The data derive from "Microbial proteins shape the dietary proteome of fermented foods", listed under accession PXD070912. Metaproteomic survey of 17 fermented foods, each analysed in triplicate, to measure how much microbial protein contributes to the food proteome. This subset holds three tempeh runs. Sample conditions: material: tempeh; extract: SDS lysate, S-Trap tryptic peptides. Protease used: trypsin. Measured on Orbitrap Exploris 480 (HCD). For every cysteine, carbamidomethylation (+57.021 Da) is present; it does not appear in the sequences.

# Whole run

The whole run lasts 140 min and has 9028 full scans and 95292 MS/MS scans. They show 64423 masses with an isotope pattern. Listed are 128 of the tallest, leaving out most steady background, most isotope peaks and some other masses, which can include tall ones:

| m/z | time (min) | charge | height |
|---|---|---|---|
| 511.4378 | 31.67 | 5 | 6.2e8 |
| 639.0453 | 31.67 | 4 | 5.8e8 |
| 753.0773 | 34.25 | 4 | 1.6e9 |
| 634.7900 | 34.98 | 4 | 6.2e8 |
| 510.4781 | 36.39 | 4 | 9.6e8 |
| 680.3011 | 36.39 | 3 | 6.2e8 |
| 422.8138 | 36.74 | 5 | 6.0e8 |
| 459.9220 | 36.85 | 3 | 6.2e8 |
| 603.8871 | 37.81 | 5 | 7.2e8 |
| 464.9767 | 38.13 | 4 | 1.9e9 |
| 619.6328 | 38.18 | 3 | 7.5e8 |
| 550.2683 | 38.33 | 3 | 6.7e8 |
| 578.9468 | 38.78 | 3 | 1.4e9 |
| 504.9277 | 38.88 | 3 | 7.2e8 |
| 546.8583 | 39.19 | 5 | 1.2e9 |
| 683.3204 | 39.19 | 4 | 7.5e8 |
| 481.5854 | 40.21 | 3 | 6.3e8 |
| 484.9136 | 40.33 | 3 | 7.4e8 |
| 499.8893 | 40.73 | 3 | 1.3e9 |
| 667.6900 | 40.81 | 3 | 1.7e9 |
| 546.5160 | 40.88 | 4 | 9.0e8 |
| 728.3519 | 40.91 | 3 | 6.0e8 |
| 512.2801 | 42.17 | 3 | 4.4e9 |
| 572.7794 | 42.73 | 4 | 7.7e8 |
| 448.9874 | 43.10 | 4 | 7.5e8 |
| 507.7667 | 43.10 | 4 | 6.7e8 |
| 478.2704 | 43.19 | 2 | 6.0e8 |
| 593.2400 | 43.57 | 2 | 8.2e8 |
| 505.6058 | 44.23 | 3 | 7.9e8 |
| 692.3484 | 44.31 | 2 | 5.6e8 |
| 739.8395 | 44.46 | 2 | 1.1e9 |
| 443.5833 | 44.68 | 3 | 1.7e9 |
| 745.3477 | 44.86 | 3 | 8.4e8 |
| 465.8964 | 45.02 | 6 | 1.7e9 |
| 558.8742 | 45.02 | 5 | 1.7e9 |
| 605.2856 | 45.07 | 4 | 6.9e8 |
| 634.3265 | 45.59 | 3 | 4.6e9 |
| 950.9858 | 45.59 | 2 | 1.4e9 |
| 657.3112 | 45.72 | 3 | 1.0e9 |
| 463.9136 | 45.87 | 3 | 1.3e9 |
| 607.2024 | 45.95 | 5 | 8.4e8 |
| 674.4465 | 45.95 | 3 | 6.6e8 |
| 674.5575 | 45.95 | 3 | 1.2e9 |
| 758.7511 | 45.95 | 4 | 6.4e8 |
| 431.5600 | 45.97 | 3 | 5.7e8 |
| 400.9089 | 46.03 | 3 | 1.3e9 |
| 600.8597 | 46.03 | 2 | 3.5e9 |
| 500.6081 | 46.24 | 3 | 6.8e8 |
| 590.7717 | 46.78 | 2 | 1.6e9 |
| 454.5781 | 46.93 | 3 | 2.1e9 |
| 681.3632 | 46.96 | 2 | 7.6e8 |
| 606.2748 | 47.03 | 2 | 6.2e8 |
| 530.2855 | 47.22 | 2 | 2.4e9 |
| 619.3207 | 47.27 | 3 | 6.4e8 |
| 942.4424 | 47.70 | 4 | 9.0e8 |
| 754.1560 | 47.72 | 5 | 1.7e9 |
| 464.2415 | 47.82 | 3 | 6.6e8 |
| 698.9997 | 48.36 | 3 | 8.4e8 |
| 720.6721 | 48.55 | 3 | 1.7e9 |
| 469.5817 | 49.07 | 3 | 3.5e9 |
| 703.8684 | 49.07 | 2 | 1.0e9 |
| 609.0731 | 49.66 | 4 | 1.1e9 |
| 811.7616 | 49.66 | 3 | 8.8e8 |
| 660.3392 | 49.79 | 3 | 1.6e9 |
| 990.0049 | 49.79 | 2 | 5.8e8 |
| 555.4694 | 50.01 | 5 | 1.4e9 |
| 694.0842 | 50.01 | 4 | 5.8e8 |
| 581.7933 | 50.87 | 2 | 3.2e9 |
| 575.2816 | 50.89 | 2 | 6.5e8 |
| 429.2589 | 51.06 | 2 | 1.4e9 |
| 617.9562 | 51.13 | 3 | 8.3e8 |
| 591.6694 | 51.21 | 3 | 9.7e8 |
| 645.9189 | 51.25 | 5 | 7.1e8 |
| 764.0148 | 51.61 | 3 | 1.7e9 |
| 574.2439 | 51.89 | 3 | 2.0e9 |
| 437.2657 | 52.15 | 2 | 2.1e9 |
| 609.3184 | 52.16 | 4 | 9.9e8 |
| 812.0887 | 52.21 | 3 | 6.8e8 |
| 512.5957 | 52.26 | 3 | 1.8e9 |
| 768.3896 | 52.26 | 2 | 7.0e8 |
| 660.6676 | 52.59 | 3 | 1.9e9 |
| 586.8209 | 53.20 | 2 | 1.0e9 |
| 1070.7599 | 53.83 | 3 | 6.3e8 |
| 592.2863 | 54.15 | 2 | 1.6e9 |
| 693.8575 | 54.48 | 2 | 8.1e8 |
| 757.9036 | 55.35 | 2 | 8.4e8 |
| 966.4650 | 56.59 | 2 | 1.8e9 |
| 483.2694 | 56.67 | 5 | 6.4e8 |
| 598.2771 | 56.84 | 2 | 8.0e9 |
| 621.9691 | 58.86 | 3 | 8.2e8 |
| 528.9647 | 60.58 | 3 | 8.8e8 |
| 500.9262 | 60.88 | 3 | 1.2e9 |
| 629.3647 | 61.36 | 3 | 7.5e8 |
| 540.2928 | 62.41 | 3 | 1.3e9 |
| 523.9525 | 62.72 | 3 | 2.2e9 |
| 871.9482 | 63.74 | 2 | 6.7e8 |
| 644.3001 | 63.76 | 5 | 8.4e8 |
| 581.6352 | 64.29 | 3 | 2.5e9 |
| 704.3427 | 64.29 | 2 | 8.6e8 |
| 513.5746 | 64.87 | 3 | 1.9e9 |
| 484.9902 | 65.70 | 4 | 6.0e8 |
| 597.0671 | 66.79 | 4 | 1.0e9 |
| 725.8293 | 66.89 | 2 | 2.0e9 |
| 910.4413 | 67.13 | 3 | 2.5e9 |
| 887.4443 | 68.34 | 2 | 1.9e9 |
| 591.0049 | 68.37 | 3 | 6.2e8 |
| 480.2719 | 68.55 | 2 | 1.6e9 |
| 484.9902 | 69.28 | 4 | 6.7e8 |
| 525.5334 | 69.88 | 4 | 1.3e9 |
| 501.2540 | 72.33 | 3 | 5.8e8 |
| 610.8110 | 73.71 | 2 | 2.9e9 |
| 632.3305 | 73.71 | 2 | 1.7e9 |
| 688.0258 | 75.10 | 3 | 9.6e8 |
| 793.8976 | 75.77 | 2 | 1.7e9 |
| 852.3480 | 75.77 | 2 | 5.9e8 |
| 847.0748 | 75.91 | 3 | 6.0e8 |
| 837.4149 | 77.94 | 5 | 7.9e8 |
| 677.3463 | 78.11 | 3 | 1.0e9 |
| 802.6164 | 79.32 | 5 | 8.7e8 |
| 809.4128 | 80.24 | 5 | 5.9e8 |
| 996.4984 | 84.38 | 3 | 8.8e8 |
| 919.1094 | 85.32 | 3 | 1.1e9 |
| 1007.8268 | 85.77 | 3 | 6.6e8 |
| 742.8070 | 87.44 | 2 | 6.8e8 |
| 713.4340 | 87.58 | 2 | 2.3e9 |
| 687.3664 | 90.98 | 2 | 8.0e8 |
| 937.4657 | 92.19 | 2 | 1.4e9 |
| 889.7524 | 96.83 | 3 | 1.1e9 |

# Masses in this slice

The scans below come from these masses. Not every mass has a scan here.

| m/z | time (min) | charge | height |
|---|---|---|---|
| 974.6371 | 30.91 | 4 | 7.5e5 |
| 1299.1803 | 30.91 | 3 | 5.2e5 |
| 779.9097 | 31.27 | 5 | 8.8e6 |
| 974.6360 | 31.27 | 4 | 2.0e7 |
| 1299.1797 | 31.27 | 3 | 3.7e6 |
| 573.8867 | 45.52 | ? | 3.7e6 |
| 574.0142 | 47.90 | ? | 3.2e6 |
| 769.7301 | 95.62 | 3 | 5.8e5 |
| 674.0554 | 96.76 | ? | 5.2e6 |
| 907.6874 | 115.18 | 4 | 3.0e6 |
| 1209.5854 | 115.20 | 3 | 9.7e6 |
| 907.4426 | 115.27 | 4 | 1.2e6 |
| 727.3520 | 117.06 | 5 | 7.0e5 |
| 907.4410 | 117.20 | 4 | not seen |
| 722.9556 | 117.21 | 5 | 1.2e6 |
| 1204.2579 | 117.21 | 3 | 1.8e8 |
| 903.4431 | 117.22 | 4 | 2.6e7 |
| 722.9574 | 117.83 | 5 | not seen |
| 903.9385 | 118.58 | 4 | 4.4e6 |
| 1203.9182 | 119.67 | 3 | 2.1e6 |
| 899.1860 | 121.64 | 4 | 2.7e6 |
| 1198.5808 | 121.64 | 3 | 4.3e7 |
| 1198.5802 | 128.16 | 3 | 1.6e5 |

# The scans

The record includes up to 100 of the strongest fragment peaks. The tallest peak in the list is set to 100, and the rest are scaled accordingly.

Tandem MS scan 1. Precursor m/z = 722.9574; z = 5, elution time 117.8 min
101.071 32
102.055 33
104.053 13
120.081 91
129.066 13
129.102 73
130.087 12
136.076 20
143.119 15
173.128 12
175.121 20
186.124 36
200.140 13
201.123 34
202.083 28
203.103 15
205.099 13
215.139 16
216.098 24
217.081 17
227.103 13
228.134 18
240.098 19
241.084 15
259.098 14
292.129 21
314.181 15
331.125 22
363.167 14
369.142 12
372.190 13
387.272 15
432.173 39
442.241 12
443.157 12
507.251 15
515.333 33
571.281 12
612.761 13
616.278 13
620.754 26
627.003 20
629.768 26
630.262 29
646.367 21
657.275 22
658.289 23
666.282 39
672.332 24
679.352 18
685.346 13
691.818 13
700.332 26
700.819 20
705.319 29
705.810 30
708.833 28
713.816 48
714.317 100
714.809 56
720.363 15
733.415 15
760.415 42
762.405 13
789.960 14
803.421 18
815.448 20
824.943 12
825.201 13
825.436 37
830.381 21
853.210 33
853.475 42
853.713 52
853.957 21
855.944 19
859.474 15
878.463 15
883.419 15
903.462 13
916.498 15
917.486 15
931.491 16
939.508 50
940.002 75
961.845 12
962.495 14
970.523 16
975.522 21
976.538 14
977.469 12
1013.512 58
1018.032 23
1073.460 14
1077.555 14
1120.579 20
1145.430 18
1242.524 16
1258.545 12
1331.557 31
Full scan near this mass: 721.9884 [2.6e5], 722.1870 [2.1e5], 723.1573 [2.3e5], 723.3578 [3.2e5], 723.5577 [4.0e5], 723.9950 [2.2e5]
Labelled peaks: 175.121 = y1; 387.272 = y3; 515.333 = y4; 646.367 = y5; 760.415 = y6; 859.474 = y7; 916.498 = y8; 939.508 = y16^2; 1120.579 = y20^2; 1145.430 = b10; 372.190 = y6-17^2; 240.098 = b2-17; 369.142 = b3-17; 101.071 = a1; 102.055 = immonium E; 104.053 = immonium M; 120.081 = immonium F; 940.002 = y16^2 M+1
Top hit: QQEEENEGSNILSGFAPEFLKEAFGVNMQIVR
Match confidence: very likely
Other candidates: none close

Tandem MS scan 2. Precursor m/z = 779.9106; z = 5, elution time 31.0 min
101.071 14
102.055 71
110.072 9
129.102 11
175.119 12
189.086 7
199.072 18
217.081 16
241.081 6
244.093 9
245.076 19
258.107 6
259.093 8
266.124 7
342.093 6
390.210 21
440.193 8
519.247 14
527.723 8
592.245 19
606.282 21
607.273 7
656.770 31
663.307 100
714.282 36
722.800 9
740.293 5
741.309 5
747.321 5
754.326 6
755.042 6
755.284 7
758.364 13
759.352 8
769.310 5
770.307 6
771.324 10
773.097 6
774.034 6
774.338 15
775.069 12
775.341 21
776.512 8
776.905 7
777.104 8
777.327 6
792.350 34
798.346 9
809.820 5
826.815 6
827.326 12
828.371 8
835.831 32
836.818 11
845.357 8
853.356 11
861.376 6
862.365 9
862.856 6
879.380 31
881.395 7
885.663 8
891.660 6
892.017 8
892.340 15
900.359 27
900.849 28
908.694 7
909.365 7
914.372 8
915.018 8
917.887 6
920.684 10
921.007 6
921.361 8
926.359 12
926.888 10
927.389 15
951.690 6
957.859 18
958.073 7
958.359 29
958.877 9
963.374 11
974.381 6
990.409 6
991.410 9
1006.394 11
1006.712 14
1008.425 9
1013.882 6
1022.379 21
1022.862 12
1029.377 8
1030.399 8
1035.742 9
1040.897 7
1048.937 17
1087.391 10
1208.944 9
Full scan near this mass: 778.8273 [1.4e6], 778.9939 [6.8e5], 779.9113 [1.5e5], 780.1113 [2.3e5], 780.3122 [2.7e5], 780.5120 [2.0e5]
Labelled peaks: 175.119 = y1; 390.210 = y3; 519.247 = y4; 606.282 = y5; 663.307 = y6; 792.350 = y7; 879.380 = y8; 440.193 = y8^2; 1008.425 = y9; 798.346 = y14^2; 862.365 = y15^2; 926.888 = y16^2; 991.410 = y17^2; 1048.937 = y18^2; 266.124 = b2; 527.723 = b9^2; 592.245 = b10^2; 656.770 = b11^2; 714.282 = b12^2; 835.831 = b14^2; 900.359 = b15^2; 957.859 = b16^2; 1022.379 = b17^2; 891.660 = b22^3; 920.684 = b23^3; 963.374 = b24^3; 1006.394 = b25^3; 774.338 = y7-18; 861.376 = y8-18; 990.409 = y9-18; 853.356 = y15-18^2; 917.887 = y16-18^2; 769.310 = b13-18^2; 826.815 = b14-18^2; 827.326 = b14-17^2; 1013.882 = b17-17^2; 776.512 = prec-17^5; 189.086 = int. ES-28; 199.072 = int. ES-18; 217.081 = int. ES; 241.081 = int. EE-18; 244.093 = int. DQ; 245.076 = int. ED; 258.107 = int. EQ; 259.093 = int. EE; 101.071 = immonium Q; 102.055 = immonium E; 110.072 = immonium H; 927.389 = y16^2 M+1; 958.359 = b16^2 M+1
Top hit: HQGKESEEEEEDQDEDEEQDKESQESEGSESQR
Match confidence: near certain
Other candidates: none close

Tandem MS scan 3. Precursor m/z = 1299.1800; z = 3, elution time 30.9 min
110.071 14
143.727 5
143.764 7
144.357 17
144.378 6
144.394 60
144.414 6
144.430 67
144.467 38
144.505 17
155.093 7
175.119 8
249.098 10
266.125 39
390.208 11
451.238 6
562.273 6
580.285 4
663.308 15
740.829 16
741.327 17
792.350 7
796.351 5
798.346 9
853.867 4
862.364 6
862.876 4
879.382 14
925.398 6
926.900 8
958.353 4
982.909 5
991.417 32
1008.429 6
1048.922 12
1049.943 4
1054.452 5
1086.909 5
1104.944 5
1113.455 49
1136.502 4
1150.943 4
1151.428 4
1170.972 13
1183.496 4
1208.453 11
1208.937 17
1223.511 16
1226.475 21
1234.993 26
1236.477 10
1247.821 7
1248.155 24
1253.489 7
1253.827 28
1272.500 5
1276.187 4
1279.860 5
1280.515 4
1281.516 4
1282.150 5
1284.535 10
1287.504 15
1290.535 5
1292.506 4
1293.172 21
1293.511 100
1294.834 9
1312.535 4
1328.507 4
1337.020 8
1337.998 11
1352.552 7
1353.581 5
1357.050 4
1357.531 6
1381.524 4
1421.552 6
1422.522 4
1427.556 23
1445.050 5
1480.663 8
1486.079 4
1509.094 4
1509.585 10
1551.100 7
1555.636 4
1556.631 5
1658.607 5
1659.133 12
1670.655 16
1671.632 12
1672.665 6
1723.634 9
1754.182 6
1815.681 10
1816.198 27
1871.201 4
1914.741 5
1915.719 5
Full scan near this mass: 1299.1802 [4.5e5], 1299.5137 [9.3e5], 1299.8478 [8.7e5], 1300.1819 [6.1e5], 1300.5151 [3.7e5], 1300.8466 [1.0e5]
Same neutral mass as scan 2, at another charge and at about the same time. Recurring here: scan 2's y7, y8, y9, y14^2, y15^2, y16^2, y17^2 and y18^2.
Labelled peaks: 175.119 = y1; 390.208 = y3; 663.308 = y6; 792.350 = y7; 879.382 = y8; 1008.429 = y9; 1136.502 = y10; 1223.511 = y11; 1352.552 = y12; 1480.663 = y13; 740.829 = y13^2; 798.346 = y14^2; 862.364 = y15^2; 926.900 = y16^2; 991.417 = y17^2; 1048.922 = y18^2; 1113.455 = y19^2; 1170.972 = y20^2; 1234.993 = y21^2; 1292.506 = y22^2; 1357.050 = y23^2; 1421.552 = y24^2; 1486.079 = y25^2; 1658.607 = y28^2; 1815.681 = y31^2; 266.125 = b2; 451.238 = b4; 580.285 = b5; 796.351 = b7; 925.398 = b8; 1054.452 = b9; 1183.496 = b10; 1312.535 = b11; 1427.556 = b12; 1555.636 = b13; 1670.655 = b14; 1914.741 = b16; 1086.909 = b18^2; 1150.943 = b19^2; 1208.453 = b20^2; 1272.500 = b21^2; 1337.020 = b22^2; 1509.094 = b25^2; 853.867 = y15-17^2; 982.909 = y17-17^2; 1104.944 = y19-17^2; 1226.475 = y21-17^2; 1871.201 = y32-17^2; 249.098 = b2-17; 562.273 = b5-18; 1328.507 = b22-17^2; 1284.535 = a11; 1293.172 = prec-18^3; 1293.511 = prec-17^3; 110.071 = immonium H; 741.327 = y13^2 M+1; 1509.585 = b25^2 M+1; 1556.631 = b13 M+1; 1816.198 = y31^2 M+1
Top hit: HQGKESEEEEEDQDEDEEQDKESQESEGSESQR
Match confidence: near certain
Other candidates: none close

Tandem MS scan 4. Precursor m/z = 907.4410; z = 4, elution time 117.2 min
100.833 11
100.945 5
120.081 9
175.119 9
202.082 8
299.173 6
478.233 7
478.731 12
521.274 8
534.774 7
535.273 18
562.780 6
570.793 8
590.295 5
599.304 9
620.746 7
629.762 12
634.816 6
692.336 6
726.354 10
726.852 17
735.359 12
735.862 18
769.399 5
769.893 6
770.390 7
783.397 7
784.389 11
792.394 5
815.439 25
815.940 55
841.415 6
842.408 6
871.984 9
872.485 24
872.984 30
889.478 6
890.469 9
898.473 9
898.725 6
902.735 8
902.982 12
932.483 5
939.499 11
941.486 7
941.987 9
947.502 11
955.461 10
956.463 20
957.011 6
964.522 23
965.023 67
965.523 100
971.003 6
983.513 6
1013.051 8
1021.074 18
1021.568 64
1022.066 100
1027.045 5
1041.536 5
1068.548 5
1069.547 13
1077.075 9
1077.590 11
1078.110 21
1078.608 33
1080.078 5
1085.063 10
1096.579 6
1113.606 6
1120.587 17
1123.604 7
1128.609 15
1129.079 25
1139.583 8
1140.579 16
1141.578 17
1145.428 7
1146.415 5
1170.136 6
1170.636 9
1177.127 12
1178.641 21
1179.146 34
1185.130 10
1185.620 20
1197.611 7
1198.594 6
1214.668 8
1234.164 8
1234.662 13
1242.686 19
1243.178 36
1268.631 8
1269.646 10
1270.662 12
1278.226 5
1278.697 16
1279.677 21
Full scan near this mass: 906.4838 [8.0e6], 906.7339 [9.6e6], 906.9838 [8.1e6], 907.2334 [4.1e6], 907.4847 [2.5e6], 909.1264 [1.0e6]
Labelled peaks: nothing assigned
Top hit: unassigned

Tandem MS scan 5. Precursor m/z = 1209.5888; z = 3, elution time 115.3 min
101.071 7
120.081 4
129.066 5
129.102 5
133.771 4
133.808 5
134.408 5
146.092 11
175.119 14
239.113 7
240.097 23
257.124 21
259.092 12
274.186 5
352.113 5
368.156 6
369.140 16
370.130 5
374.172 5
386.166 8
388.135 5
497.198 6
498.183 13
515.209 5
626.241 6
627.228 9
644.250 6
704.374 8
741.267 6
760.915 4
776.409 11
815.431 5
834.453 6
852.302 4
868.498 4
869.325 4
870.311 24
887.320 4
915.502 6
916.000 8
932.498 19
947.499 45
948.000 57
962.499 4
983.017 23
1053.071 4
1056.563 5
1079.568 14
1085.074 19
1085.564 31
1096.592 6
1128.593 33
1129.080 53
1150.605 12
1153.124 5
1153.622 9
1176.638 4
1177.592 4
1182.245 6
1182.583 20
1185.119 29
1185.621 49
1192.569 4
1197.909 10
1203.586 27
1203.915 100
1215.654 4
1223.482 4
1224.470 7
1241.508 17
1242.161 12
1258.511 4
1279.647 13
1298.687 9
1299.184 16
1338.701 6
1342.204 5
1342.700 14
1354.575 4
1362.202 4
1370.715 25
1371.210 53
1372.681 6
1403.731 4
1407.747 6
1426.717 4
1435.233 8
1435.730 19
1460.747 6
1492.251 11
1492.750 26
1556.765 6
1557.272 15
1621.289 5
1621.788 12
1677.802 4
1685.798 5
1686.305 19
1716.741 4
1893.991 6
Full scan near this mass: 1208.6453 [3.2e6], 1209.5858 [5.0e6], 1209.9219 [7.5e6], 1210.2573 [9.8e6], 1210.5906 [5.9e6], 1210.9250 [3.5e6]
Against scan 1, this peptide measures about 15.99 Da heavier. Shared peaks include scan 1's y1. Moved by the same mass, divided by the ion's charge: that scan's y6 to 776.409, y8 to 932.498, y16^2 to 947.499.
Labelled peaks: 175.119 = y1; 274.186 = y2; 776.409 = y6; 932.498 = y8; 1079.568 = y9; 1150.605 = y10; 1279.647 = y11; 1407.747 = y12; 704.374 = y12^2; 760.915 = y13^2; 834.453 = y14^2; 1893.991 = y16; 947.499 = y16^2; 983.017 = y17^2; 1056.563 = y18^2; 1185.119 = y21^2; 1298.687 = y23^2; 1342.204 = y24^2; 1370.715 = y25^2; 1435.233 = y26^2; 1492.251 = y27^2; 1556.765 = y28^2; 1621.289 = y29^2; 257.124 = b2; 386.166 = b3; 515.209 = b4; 644.250 = b5; 1258.511 = b11; 868.498 = y8-64; 1215.654 = y11-64; 915.502 = y16-64^2; 1153.124 = y21-64^2; 1362.202 = y25-17^2; 1426.717 = y26-17^2; 239.113 = b2-18; 240.097 = b2-17; 368.156 = b3-18; 369.140 = b3-17; 497.198 = b4-18; 498.183 = b4-17; 626.241 = b5-18; 627.228 = b5-17; 741.267 = b6-17; 869.325 = b7-18; 870.311 = b7-17; 1354.575 = b12-17; 1716.741 = b16-17; 101.071 = a1; 1203.586 = prec-18^3; 1203.915 = prec-17^3; 259.092 = int. EE; 374.172 = int. PEF; 388.135 = int. EEE; 120.081 = immonium F; 916.000 = y16-64^2 M+1; 948.000 = y16^2 M+1; 1153.622 = y21-64^2 M+1; 1185.621 = y21^2 M+1; 1299.184 = y23^2 M+1; 1342.700 = y24^2 M+1; 1371.210 = y25^2 M+1; 1435.730 = y26^2 M+1; 1492.750 = y27^2 M+1; 1557.272 = y28^2 M+1; 1621.788 = y29^2 M+1
Top hit: QQEEENEGSNILSGFAPEFLKEAFGVNM[Oxidation]QIVR
Match confidence: near certain
Other candidates: none close

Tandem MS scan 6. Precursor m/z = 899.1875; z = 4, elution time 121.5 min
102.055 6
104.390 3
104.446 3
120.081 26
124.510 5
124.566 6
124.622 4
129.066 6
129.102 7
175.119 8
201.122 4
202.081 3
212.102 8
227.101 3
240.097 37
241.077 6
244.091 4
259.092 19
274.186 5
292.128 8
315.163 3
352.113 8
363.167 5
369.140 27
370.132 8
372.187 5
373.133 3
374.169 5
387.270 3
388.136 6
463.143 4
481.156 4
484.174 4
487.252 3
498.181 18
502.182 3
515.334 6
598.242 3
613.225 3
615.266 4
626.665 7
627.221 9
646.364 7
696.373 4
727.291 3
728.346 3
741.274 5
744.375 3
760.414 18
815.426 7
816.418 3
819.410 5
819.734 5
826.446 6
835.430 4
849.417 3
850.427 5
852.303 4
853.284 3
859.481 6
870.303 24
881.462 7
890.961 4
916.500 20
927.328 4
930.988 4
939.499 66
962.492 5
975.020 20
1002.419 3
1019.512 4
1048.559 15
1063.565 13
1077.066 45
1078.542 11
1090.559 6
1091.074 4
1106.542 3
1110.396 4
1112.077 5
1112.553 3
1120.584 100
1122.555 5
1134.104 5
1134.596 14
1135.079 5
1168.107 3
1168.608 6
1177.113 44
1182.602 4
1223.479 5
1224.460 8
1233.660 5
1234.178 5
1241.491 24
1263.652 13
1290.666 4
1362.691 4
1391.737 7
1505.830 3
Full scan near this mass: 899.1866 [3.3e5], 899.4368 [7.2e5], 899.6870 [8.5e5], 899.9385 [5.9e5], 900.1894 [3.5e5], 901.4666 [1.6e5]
Compared with scan 1, this peptide measures about 17.03 Da lighter. The peaks in common include scan 1's y3, y4, y5, y6, y7, y8, y16^2 and y20^2.
Labelled peaks: 175.119 = y1; 274.186 = y2; 387.270 = y3; 515.334 = y4; 646.364 = y5; 760.414 = y6; 859.481 = y7; 916.500 = y8; 1063.565 = y9; 1134.596 = y10; 1263.652 = y11; 1391.737 = y12; 696.373 = y12^2; 826.446 = y14^2; 890.961 = y15^2; 939.499 = y16^2; 626.665 = y16^3; 975.020 = y17^2; 1048.559 = y18^2; 1077.066 = y19^2; 1120.584 = y20^2; 1177.113 = y21^2; 1233.660 = y22^2; 1290.666 = y23^2; 1362.691 = y25^2; 240.097 = b2; 369.140 = b3; 498.181 = b4; 627.221 = b5; 741.274 = b6; 870.303 = b7; 927.328 = b8; 1241.491 = b11; 930.988 = y16-17^2; 1112.077 = y20-17^2; 1168.107 = y21-18^2; 1168.608 = y21-17^2; 352.113 = b3-17; 481.156 = b4-17; 852.303 = b7-18; 853.284 = b7-17; 1110.396 = b10-18; 1223.479 = b11-18; 1224.460 = b11-17; 212.102 = a2; 201.122 = int. LS; 202.081 = int. SN; 227.101 = int. PE; 244.091 = int. EN; 259.092 = int. EE; 292.128 = int. SGF; 315.163 = int. SNI; 363.167 = int. SGFA; 372.187 = int. GSNI; 373.133 = int. EEN; 374.169 = int. PEF; 388.136 = int. EEE; 487.252 = int. PEFL; 102.055 = immonium E; 120.081 = immonium F
Top hit: [Gln->pyro-Glu]-QQEEENEGSNILSGFAPEFLKEAFGVNMQIVR
Match confidence: near certain
Other candidates: none close

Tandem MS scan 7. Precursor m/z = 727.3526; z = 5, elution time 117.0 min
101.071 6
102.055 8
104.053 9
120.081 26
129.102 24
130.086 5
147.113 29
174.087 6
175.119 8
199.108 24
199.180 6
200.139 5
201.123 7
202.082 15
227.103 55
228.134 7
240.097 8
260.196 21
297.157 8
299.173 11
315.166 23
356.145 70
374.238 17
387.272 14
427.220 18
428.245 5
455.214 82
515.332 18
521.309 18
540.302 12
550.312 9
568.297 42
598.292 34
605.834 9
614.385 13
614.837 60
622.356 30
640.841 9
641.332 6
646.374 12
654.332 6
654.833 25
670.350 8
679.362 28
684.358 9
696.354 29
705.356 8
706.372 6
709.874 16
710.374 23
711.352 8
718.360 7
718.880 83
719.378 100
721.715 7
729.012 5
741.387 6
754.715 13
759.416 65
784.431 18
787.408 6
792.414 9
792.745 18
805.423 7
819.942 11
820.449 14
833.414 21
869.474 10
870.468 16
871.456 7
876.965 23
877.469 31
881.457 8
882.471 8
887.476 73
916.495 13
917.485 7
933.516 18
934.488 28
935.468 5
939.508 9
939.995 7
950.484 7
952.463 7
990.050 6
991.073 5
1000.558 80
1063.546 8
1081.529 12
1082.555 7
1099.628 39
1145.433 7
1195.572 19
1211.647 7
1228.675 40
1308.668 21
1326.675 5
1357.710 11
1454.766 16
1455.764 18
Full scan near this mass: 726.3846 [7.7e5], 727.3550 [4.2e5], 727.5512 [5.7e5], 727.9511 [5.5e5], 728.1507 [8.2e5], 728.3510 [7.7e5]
Labelled peaks: 175.119 = y1; 387.272 = y3; 515.332 = y4; 646.374 = y5; 916.495 = y8; 950.484 = y16^2; 754.715 = y20^3; 792.414 = y21^3; 1145.433 = b10; 240.097 = b2-17; 101.071 = a1; 102.055 = immonium E; 104.053 = immonium M; 120.081 = immonium F; 792.745 = y21^3 M+1
Top hit: QQEEENEGSNILSGFAPEFLKEAFGVNMQIVR + a sodium ion in place of a proton (+21.982 Da) (site open)
Match confidence: toss-up
Other candidates: none close

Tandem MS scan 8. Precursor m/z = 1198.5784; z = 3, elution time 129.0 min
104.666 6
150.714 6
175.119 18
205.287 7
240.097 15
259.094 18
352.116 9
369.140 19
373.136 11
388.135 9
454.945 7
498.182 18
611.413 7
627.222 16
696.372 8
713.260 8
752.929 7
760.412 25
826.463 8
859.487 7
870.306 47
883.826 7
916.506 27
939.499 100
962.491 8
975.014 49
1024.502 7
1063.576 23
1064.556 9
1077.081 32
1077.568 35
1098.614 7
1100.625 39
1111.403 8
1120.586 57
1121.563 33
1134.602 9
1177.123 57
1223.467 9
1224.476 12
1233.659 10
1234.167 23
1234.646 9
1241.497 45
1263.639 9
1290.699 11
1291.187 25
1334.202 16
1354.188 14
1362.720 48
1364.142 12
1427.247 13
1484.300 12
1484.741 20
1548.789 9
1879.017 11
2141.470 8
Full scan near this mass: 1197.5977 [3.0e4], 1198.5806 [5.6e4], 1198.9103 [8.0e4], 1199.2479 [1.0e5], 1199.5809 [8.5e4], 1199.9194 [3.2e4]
Same neutral mass as scan 6, at another charge, but 8 min later. Recurring here: scan 6's y14^2, y16^2, y17^2, y19^2, y20^2, y21^2, y22^2 and y25^2.
Labelled peaks: 175.119 = y1; 760.412 = y6; 859.487 = y7; 916.506 = y8; 1063.576 = y9; 1134.602 = y10; 1263.639 = y11; 696.372 = y12^2; 752.929 = y13^2; 826.463 = y14^2; 939.499 = y16^2; 975.014 = y17^2; 1077.081 = y19^2; 1120.586 = y20^2; 1177.123 = y21^2; 1233.659 = y22^2; 1290.699 = y23^2; 1334.202 = y24^2; 1362.720 = y25^2; 1427.247 = y26^2; 1548.789 = y28^2; 240.097 = b2; 369.140 = b3; 498.182 = b4; 627.222 = b5; 870.306 = b7; 1241.497 = b11; 1354.188 = y25-17^2; 352.116 = b3-17; 1223.467 = b11-18; 1224.476 = b11-17; 259.094 = int. EE; 373.136 = int. EEN; 388.135 = int. EEE; 1234.167 = y22^2 M+1
Top hit: [Gln->pyro-Glu]-QQEEENEGSNILSGFAPEFLKEAFGVNMQIVR
Match confidence: near certain
Other candidates: none close

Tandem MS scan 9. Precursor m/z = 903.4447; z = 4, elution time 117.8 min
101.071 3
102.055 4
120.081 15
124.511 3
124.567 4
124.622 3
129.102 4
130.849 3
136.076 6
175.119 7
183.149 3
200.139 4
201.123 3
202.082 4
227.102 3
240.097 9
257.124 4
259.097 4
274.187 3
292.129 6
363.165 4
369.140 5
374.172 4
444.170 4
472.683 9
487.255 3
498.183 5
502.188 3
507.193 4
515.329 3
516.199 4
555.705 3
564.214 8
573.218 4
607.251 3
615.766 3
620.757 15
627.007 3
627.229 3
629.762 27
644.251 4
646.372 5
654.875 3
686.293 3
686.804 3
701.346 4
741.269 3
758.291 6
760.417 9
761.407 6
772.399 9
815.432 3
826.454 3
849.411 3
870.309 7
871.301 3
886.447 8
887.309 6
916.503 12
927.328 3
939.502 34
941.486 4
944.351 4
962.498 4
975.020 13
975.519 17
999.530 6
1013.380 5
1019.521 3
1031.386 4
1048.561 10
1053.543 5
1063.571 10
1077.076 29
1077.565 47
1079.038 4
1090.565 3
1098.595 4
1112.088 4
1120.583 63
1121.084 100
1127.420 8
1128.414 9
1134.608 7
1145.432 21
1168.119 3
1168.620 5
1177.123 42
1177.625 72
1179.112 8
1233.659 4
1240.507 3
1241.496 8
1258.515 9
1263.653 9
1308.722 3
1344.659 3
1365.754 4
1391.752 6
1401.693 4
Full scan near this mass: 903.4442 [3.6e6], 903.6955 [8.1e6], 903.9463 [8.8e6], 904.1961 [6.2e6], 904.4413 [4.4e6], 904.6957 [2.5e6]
The same neutral mass as scan 1, in a different charge state and at about the same time. The peaks in common include scan 1's b10, y1, y4, y5, y6, y8, y16^2 and y20^2.
Labelled peaks: 175.119 = y1; 274.187 = y2; 515.329 = y4; 646.372 = y5; 760.417 = y6; 916.503 = y8; 1063.571 = y9; 1134.608 = y10; 1263.653 = y11; 1391.752 = y12; 826.454 = y14^2; 939.502 = y16^2; 975.020 = y17^2; 1048.561 = y18^2; 1120.583 = y20^2; 1177.123 = y21^2; 1233.659 = y22^2; 257.124 = b2; 644.251 = b5; 758.291 = b6; 944.351 = b8; 1031.386 = b9; 1145.432 = b10; 1258.515 = b11; 1168.119 = y21-18^2; 1168.620 = y21-17^2; 240.097 = b2-17; 369.140 = b3-17; 498.183 = b4-17; 627.229 = b5-17; 741.269 = b6-17; 870.309 = b7-17; 927.328 = b8-17; 1013.380 = b9-18; 1127.420 = b10-18; 1128.414 = b10-17; 1240.507 = b11-18; 1241.496 = b11-17; 101.071 = a1; 201.123 = int. LS; 202.082 = int. SN; 227.102 = int. PE; 292.129 = int. SGF; 363.165 = int. SGFA; 374.172 = int. PEF; 487.255 = int. PEFL; 102.055 = immonium E; 120.081 = immonium F; 975.519 = y17^2 M+1; 1121.084 = y20^2 M+1; 1177.625 = y21^2 M+1
Top hit: QQEEENEGSNILSGFAPEFLKEAFGVNMQIVR
Match confidence: near certain
Other candidates: none close

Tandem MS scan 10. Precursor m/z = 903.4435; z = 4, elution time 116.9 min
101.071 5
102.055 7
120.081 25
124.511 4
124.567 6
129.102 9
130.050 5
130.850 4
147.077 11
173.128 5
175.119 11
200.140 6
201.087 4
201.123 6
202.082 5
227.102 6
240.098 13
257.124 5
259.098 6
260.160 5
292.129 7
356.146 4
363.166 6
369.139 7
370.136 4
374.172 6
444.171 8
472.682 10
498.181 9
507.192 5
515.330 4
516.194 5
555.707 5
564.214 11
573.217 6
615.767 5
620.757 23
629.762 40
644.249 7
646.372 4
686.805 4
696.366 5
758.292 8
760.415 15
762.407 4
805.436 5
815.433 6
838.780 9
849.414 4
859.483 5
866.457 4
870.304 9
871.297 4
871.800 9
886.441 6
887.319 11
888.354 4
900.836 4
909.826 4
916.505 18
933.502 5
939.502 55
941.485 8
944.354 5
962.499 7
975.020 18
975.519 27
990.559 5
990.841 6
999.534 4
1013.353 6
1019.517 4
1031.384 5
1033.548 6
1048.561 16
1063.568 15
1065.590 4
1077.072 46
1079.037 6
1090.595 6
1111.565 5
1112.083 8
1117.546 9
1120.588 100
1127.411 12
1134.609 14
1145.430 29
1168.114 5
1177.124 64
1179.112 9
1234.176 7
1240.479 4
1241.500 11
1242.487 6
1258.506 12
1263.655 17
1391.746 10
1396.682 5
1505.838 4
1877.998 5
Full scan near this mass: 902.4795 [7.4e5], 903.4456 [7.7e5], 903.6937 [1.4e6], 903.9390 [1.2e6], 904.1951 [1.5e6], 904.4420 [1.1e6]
Same precursor as scan 9. Recurring here: that scan's y10, y11, y12, y16^2, y17^2, y18^2, y20^2 and y21^2.
Labelled peaks: 175.119 = y1; 515.330 = y4; 646.372 = y5; 760.415 = y6; 859.483 = y7; 916.505 = y8; 1063.568 = y9; 1134.609 = y10; 1263.655 = y11; 1391.746 = y12; 1877.998 = y16; 939.502 = y16^2; 975.020 = y17^2; 1048.561 = y18^2; 1077.072 = y19^2; 1120.588 = y20^2; 1177.124 = y21^2; 257.124 = b2; 644.249 = b5; 758.292 = b6; 944.354 = b8; 1031.384 = b9; 1145.430 = b10; 1258.506 = b11; 1111.565 = y20-18^2; 1112.083 = y20-17^2; 1168.114 = y21-18^2; 240.098 = b2-17; 369.139 = b3-17; 498.181 = b4-17; 870.304 = b7-17; 1127.411 = b10-18; 1241.500 = b11-17; 101.071 = a1; 173.128 = int. LS-28; 201.087 = int. EA; 201.123 = int. LS; 202.082 = int. SN; 227.102 = int. PE; 292.129 = int. SGF; 363.166 = int. SGFA; 374.172 = int. PEF; 516.194 = int. QEEE; 102.055 = immonium E; 120.081 = immonium F; 975.519 = y17^2 M+1
Top hit: QQEEENEGSNILSGFAPEFLKEAFGVNMQIVR
Match confidence: near certain
Other candidates: none close

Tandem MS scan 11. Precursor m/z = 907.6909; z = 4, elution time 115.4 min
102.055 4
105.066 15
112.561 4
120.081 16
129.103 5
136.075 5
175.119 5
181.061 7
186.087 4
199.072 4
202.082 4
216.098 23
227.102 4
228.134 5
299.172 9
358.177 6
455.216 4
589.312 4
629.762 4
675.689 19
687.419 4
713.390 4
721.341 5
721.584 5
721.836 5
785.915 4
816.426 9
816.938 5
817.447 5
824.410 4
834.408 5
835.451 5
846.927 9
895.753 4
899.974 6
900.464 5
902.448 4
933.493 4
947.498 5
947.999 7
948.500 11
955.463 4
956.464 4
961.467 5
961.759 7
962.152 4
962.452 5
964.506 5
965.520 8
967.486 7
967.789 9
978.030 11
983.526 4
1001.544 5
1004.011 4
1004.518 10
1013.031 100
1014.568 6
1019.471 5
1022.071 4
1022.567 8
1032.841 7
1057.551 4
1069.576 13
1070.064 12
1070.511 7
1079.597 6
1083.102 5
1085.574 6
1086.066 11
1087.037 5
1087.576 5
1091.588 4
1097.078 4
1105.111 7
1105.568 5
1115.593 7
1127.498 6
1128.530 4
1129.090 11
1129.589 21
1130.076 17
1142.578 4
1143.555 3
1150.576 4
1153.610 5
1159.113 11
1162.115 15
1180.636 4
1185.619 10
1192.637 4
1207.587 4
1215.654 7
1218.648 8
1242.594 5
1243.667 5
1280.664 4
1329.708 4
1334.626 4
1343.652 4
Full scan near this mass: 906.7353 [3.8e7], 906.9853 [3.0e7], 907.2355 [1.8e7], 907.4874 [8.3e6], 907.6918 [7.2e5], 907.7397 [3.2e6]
Labelled peaks: 175.119 = y1; 933.493 = y8; 1280.664 = y11; 947.999 = y16^2; 983.526 = y17^2; 1085.574 = y19^2; 1129.090 = y20^2; 1185.619 = y21^2; 1097.078 = y20-64^2; 358.177 = a3; 102.055 = immonium E; 120.081 = immonium F; 948.500 = y16^2 M+1; 1086.066 = y19^2 M+1; 1129.589 = y20^2 M+1
Top hit: QQEEENEGSNILSGFAPEFLKEAFGVN[Deamidated]M[Oxidation]QIVR
Match confidence: long shot
Other candidates: QQEEENEGSNILSGFAPEFLKEAFGVNM[Oxidation]Q[Deamidated]IVR - long shot
The site of the modification is ambiguous.

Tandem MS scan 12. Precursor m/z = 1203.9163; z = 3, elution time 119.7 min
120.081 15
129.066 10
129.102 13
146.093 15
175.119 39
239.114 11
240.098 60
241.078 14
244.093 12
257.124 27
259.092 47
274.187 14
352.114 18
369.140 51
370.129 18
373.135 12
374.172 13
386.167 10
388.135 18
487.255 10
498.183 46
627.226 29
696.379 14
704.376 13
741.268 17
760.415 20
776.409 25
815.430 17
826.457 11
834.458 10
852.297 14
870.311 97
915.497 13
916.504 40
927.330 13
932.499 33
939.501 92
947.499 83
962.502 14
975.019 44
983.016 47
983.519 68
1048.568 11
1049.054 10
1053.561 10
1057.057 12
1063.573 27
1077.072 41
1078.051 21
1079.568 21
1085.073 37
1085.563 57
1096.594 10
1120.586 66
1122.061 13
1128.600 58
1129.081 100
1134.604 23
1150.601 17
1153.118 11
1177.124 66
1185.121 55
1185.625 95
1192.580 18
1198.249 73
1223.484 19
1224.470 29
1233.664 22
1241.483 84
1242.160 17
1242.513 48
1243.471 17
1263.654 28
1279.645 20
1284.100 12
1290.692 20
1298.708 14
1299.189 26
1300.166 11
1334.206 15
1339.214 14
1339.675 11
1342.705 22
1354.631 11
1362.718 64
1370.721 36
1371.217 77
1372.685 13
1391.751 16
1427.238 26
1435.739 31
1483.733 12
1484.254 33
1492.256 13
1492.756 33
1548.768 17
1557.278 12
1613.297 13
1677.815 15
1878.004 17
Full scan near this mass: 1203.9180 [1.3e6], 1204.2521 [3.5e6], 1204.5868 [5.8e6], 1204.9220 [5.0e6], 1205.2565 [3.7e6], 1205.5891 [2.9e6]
Relative to scan 6, this peptide measures about 16.01 Da heavier. Recurring here: that scan's b4, b5, b6, b7, b8, b11, y1 and y2. Shifted by that mass: scan 6's y6 to 776.409, y8 to 932.499, y9 to 1079.568, y10 to 1150.601, y11 to 1279.645.
Labelled peaks: 175.119 = y1; 274.187 = y2; 776.409 = y6; 932.499 = y8; 1079.568 = y9; 1150.601 = y10; 1279.645 = y11; 704.376 = y12^2; 834.458 = y14^2; 947.499 = y16^2; 983.016 = y17^2; 1185.121 = y21^2; 1370.721 = y25^2; 1492.256 = y27^2; 240.098 = b2; 369.140 = b3; 498.183 = b4; 627.226 = b5; 741.268 = b6; 870.311 = b7; 927.330 = b8; 1241.483 = b11; 915.497 = y16-64^2; 1153.118 = y21-64^2; 1483.733 = y27-17^2; 352.114 = b3-17; 852.297 = b7-18; 1223.484 = b11-18; 1224.470 = b11-17; 373.135 = int. EEN; 374.172 = int. PEF; 388.135 = int. EEE; 487.255 = int. PEFL; 120.081 = immonium F; 983.519 = y17^2 M+1; 1185.625 = y21^2 M+1; 1371.217 = y25^2 M+1; 1492.756 = y27^2 M+1
Top hit: [Gln->pyro-Glu]-QQEEENEGSNILSGFAPEFLKEAFGVNM[Oxidation]QIVR
Match confidence: very likely
Other candidates: none close

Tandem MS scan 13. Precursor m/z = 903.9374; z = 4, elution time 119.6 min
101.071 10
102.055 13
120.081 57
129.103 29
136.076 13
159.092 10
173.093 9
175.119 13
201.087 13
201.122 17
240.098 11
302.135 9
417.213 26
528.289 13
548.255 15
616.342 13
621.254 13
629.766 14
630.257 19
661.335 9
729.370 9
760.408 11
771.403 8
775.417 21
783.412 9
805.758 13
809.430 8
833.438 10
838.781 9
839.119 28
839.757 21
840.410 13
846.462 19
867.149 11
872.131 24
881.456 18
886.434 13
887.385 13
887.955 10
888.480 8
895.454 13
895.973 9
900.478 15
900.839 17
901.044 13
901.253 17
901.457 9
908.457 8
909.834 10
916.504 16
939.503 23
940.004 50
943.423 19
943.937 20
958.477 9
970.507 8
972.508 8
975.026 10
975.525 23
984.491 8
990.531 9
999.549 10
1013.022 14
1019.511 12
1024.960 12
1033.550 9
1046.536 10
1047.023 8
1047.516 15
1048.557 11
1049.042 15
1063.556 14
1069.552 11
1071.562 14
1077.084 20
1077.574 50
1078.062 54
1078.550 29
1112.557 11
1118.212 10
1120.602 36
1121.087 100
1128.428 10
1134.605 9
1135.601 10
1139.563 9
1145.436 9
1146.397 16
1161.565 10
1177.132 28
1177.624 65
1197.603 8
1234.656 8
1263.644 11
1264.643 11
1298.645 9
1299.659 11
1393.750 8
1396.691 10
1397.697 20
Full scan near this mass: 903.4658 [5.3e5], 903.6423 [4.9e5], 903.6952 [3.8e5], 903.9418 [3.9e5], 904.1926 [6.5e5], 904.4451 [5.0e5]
Labelled peaks: 175.119 = y1; 760.408 = y6; 916.504 = y8; 1063.556 = y9; 1134.605 = y10; 1263.644 = y11; 939.503 = y16^2; 975.026 = y17^2; 1048.557 = y18^2; 1077.084 = y19^2; 1120.602 = y20^2; 1177.132 = y21^2; 1146.397 = b10; 1046.536 = y9-17; 240.098 = b2-17; 1128.428 = b10-18; 101.071 = a1; 102.055 = immonium E; 120.081 = immonium F; 940.004 = y16^2 M+1; 975.525 = y17^2 M+1; 1135.601 = y10 M+1; 1177.624 = y21^2 M+1; 1264.643 = y11 M+1
Top hit: QQEEEN[Deamidated]EGSNILSGFAPEFLKEAFGVNMQIVR as its M+1 isotope
Match confidence: long shot
Other candidates: QQEEENEGSN[Deamidated]ILSGFAPEFLKEAFGVNMQIVR as its M+1 isotope - long shot

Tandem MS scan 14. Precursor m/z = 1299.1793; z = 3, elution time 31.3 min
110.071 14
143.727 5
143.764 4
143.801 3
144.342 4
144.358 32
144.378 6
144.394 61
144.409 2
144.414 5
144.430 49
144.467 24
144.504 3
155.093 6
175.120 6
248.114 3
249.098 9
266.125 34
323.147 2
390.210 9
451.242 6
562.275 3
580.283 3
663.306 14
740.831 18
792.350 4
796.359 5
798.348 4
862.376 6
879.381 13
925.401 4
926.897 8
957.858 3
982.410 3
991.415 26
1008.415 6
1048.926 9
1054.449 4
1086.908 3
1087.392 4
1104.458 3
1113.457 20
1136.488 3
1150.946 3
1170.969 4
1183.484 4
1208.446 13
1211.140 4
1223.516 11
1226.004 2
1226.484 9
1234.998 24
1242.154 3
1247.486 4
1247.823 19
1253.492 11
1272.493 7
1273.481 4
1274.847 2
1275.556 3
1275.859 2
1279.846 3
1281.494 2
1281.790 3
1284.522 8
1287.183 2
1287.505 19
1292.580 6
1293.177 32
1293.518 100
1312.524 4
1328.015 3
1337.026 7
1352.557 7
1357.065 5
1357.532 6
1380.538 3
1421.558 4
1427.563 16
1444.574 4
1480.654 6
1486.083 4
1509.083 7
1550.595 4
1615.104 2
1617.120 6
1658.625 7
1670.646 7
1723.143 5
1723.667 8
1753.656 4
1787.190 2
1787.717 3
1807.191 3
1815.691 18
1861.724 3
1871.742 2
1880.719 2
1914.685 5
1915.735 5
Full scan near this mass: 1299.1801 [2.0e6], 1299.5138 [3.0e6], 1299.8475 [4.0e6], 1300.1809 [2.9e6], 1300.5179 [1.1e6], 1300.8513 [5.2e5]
Same neutral mass as scan 2, in a different charge state and at about the same time. Recurring here: that scan's y7, y8, y9, y14^2, y15^2, y16^2, y17^2 and y18^2.
Labelled peaks: 175.120 = y1; 390.210 = y3; 663.306 = y6; 792.350 = y7; 879.381 = y8; 1008.415 = y9; 1136.488 = y10; 1223.516 = y11; 1352.557 = y12; 1480.654 = y13; 740.831 = y13^2; 798.348 = y14^2; 862.376 = y15^2; 926.897 = y16^2; 991.415 = y17^2; 1048.926 = y18^2; 1113.457 = y19^2; 1170.969 = y20^2; 1234.998 = y21^2; 1421.558 = y24^2; 1486.083 = y25^2; 1550.595 = y26^2; 1615.104 = y27^2; 1658.625 = y28^2; 1723.143 = y29^2; 1787.190 = y30^2; 1815.691 = y31^2; 1253.492 = y32^3; 266.125 = b2; 323.147 = b3; 451.242 = b4; 580.283 = b5; 796.359 = b7; 925.401 = b8; 1054.449 = b9; 1183.484 = b10; 1312.524 = b11; 1427.563 = b12; 1670.646 = b14; 1914.685 = b16; 957.858 = b16^2; 1086.908 = b18^2; 1150.946 = b19^2; 1208.446 = b20^2; 1272.493 = b21^2; 1337.026 = b22^2; 1380.538 = b23^2; 1444.574 = b24^2; 1509.083 = b25^2; 1617.120 = b27^2; 1753.656 = b30^2; 982.410 = y17-18^2; 1104.458 = y19-18^2; 1226.004 = y21-18^2; 1226.484 = y21-17^2; 1807.191 = y31-17^2; 248.114 = b2-18; 249.098 = b2-17; 562.275 = b5-18; 1328.015 = b22-18^2; 1293.177 = prec-18^3; 1293.518 = prec-17^3; 110.071 = immonium H
Top hit: HQGKESEEEEEDQDEDEEQDKESQESEGSESQR
Match confidence: near certain
Other candidates: none close

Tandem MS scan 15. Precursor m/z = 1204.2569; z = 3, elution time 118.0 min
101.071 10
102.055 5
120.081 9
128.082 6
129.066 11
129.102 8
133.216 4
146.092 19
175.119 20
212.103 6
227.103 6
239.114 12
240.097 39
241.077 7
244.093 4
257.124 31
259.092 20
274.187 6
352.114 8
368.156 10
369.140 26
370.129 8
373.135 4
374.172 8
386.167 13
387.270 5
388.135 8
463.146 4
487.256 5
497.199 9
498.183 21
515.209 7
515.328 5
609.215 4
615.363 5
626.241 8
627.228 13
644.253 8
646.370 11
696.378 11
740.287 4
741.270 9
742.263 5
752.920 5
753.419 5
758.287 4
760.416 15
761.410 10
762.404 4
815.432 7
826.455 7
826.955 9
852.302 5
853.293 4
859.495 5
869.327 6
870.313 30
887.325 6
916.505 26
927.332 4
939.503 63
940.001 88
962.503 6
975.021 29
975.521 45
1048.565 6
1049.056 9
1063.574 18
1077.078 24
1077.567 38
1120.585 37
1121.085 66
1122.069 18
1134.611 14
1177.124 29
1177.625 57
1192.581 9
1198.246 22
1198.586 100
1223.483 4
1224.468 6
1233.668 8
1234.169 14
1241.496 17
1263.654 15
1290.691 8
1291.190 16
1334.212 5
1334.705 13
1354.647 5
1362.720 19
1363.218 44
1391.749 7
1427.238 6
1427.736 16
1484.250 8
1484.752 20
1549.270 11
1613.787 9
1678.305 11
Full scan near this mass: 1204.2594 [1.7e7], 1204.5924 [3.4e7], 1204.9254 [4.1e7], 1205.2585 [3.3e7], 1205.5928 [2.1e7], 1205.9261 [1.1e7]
The same neutral mass as scan 9, in a different charge state and at about the same time. Shared peaks include scan 9's y12, y14^2, y16^2, y17^2, y18^2, y20^2, y21^2 and y22^2.
Labelled peaks: 175.119 = y1; 274.187 = y2; 387.270 = y3; 515.328 = y4; 646.370 = y5; 760.416 = y6; 859.495 = y7; 916.505 = y8; 1063.574 = y9; 1134.611 = y10; 1263.654 = y11; 1391.749 = y12; 696.378 = y12^2; 752.920 = y13^2; 826.455 = y14^2; 939.503 = y16^2; 975.021 = y17^2; 1048.565 = y18^2; 1077.078 = y19^2; 1120.585 = y20^2; 1177.124 = y21^2; 1233.668 = y22^2; 1290.691 = y23^2; 1334.212 = y24^2; 1362.720 = y25^2; 1427.238 = y26^2; 1484.250 = y27^2; 257.124 = b2; 386.167 = b3; 515.209 = b4; 644.253 = b5; 758.287 = b6; 239.114 = b2-18; 240.097 = b2-17; 368.156 = b3-18; 369.140 = b3-17; 497.199 = b4-18; 498.183 = b4-17; 626.241 = b5-18; 627.228 = b5-17; 740.287 = b6-18; 741.270 = b6-17; 869.327 = b7-18; 870.313 = b7-17; 927.332 = b8-17; 1241.496 = b11-17; 101.071 = a1; 1198.246 = prec-18^3; 1198.586 = prec-17^3; 227.103 = int. PE; 244.093 = int. EN; 259.092 = int. EE; 373.135 = int. EEN; 374.172 = int. PEF; 388.135 = int. EEE; 487.256 = int. PEFL; 102.055 = immonium E; 120.081 = immonium F; 753.419 = y13^2 M+1; 826.955 = y14^2 M+1; 940.001 = y16^2 M+1; 975.521 = y17^2 M+1; 1121.085 = y20^2 M+1; 1177.625 = y21^2 M+1; 1234.169 = y22^2 M+1; 1291.190 = y23^2 M+1; 1334.705 = y24^2 M+1; 1363.218 = y25^2 M+1; 1427.736 = y26^2 M+1; 1484.752 = y27^2 M+1
Top hit: QQEEENEGSNILSGFAPEFLKEAFGVNMQIVR
Match confidence: near certain
Other candidates: none close

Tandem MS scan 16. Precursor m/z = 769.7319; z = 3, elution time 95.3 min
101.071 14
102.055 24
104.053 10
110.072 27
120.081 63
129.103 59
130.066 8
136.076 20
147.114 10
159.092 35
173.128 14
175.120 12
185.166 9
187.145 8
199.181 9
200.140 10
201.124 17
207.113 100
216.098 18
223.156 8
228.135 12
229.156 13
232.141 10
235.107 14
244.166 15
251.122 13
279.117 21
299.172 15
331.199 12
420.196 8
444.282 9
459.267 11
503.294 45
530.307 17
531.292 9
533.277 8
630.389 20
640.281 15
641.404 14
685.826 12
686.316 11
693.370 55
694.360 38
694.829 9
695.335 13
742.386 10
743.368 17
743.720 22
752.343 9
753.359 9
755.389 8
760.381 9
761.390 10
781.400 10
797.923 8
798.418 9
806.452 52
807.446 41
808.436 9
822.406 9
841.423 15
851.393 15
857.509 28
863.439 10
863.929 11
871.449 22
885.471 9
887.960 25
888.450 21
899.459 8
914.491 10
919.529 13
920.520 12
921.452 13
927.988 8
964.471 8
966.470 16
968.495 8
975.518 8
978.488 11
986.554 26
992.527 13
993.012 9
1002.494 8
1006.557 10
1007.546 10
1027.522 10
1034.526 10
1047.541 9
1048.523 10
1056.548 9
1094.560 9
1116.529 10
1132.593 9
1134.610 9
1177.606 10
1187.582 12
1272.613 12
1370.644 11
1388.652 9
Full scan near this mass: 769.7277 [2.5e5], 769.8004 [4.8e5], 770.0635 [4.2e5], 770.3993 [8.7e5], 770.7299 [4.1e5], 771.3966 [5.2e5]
Labelled peaks: 175.120 = y1; 232.141 = y2; 459.267 = y4; 530.307 = y5; 693.370 = y6; 806.452 = y7; 919.529 = y8; 1006.557 = y9; 279.117 = b2; 1002.494 = b8; 1116.529 = b9; 1187.582 = b10; 1388.652 = b12; 694.829 = b12^2; 1370.644 = b12-18; 685.826 = b12-18^2; 686.316 = b12-17^2; 251.122 = a2; 299.172 = int. LNA; 104.053 = immonium M; 110.072 = immonium H; 120.081 = immonium F; 136.076 = immonium Y; 695.335 = b12^2 M+1
Top hit: MFVPHYNLNANSIIYALNGR
Match confidence: near certain
Other candidates: none close

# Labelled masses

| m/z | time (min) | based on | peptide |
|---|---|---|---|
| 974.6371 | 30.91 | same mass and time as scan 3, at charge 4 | HQGKESEEEEEDQDEDEEQDKESQESEGSESQR |
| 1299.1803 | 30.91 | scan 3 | HQGKESEEEEEDQDEDEEQDKESQESEGSESQR |
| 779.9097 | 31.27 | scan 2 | HQGKESEEEEEDQDEDEEQDKESQESEGSESQR |
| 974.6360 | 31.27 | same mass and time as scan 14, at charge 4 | HQGKESEEEEEDQDEDEEQDKESQESEGSESQR |
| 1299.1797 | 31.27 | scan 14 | HQGKESEEEEEDQDEDEEQDKESQESEGSESQR |
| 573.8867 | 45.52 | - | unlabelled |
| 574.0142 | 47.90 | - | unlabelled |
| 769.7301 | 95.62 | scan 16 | MFVPHYNLNANSIIYALNGR |
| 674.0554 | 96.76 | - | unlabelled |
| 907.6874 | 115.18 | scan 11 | QQEEENEGSNILSGFAPEFLKEAFGVN[Deamidated]M[Oxidation]QIVR (only a guess) |
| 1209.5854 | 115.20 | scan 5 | QQEEENEGSNILSGFAPEFLKEAFGVNM[Oxidation]QIVR |
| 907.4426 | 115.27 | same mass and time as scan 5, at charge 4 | QQEEENEGSNILSGFAPEFLKEAFGVNM[Oxidation]QIVR |
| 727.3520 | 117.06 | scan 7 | QQEEENEGSNILSGFAPEFLKEAFGVNMQIVR + a sodium ion in place of a proton (+21.982 Da) (site open) (only a guess) |
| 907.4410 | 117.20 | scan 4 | unlabelled |
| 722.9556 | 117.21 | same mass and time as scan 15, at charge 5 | QQEEENEGSNILSGFAPEFLKEAFGVNMQIVR |
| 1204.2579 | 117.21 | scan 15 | QQEEENEGSNILSGFAPEFLKEAFGVNMQIVR |
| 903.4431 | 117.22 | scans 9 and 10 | QQEEENEGSNILSGFAPEFLKEAFGVNMQIVR |
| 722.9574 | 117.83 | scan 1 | QQEEENEGSNILSGFAPEFLKEAFGVNMQIVR |
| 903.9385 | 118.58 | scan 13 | QQEEEN[Deamidated]EGSNILSGFAPEFLKEAFGVNMQIVR as its M+1 isotope (only a guess) |
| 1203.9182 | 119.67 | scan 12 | [Gln->pyro-Glu]-QQEEENEGSNILSGFAPEFLKEAFGVNM[Oxidation]QIVR |
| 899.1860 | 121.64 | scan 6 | [Gln->pyro-Glu]-QQEEENEGSNILSGFAPEFLKEAFGVNMQIVR |
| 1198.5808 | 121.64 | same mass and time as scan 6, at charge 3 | [Gln->pyro-Glu]-QQEEENEGSNILSGFAPEFLKEAFGVNMQIVR |
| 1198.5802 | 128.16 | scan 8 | [Gln->pyro-Glu]-QQEEENEGSNILSGFAPEFLKEAFGVNMQIVR |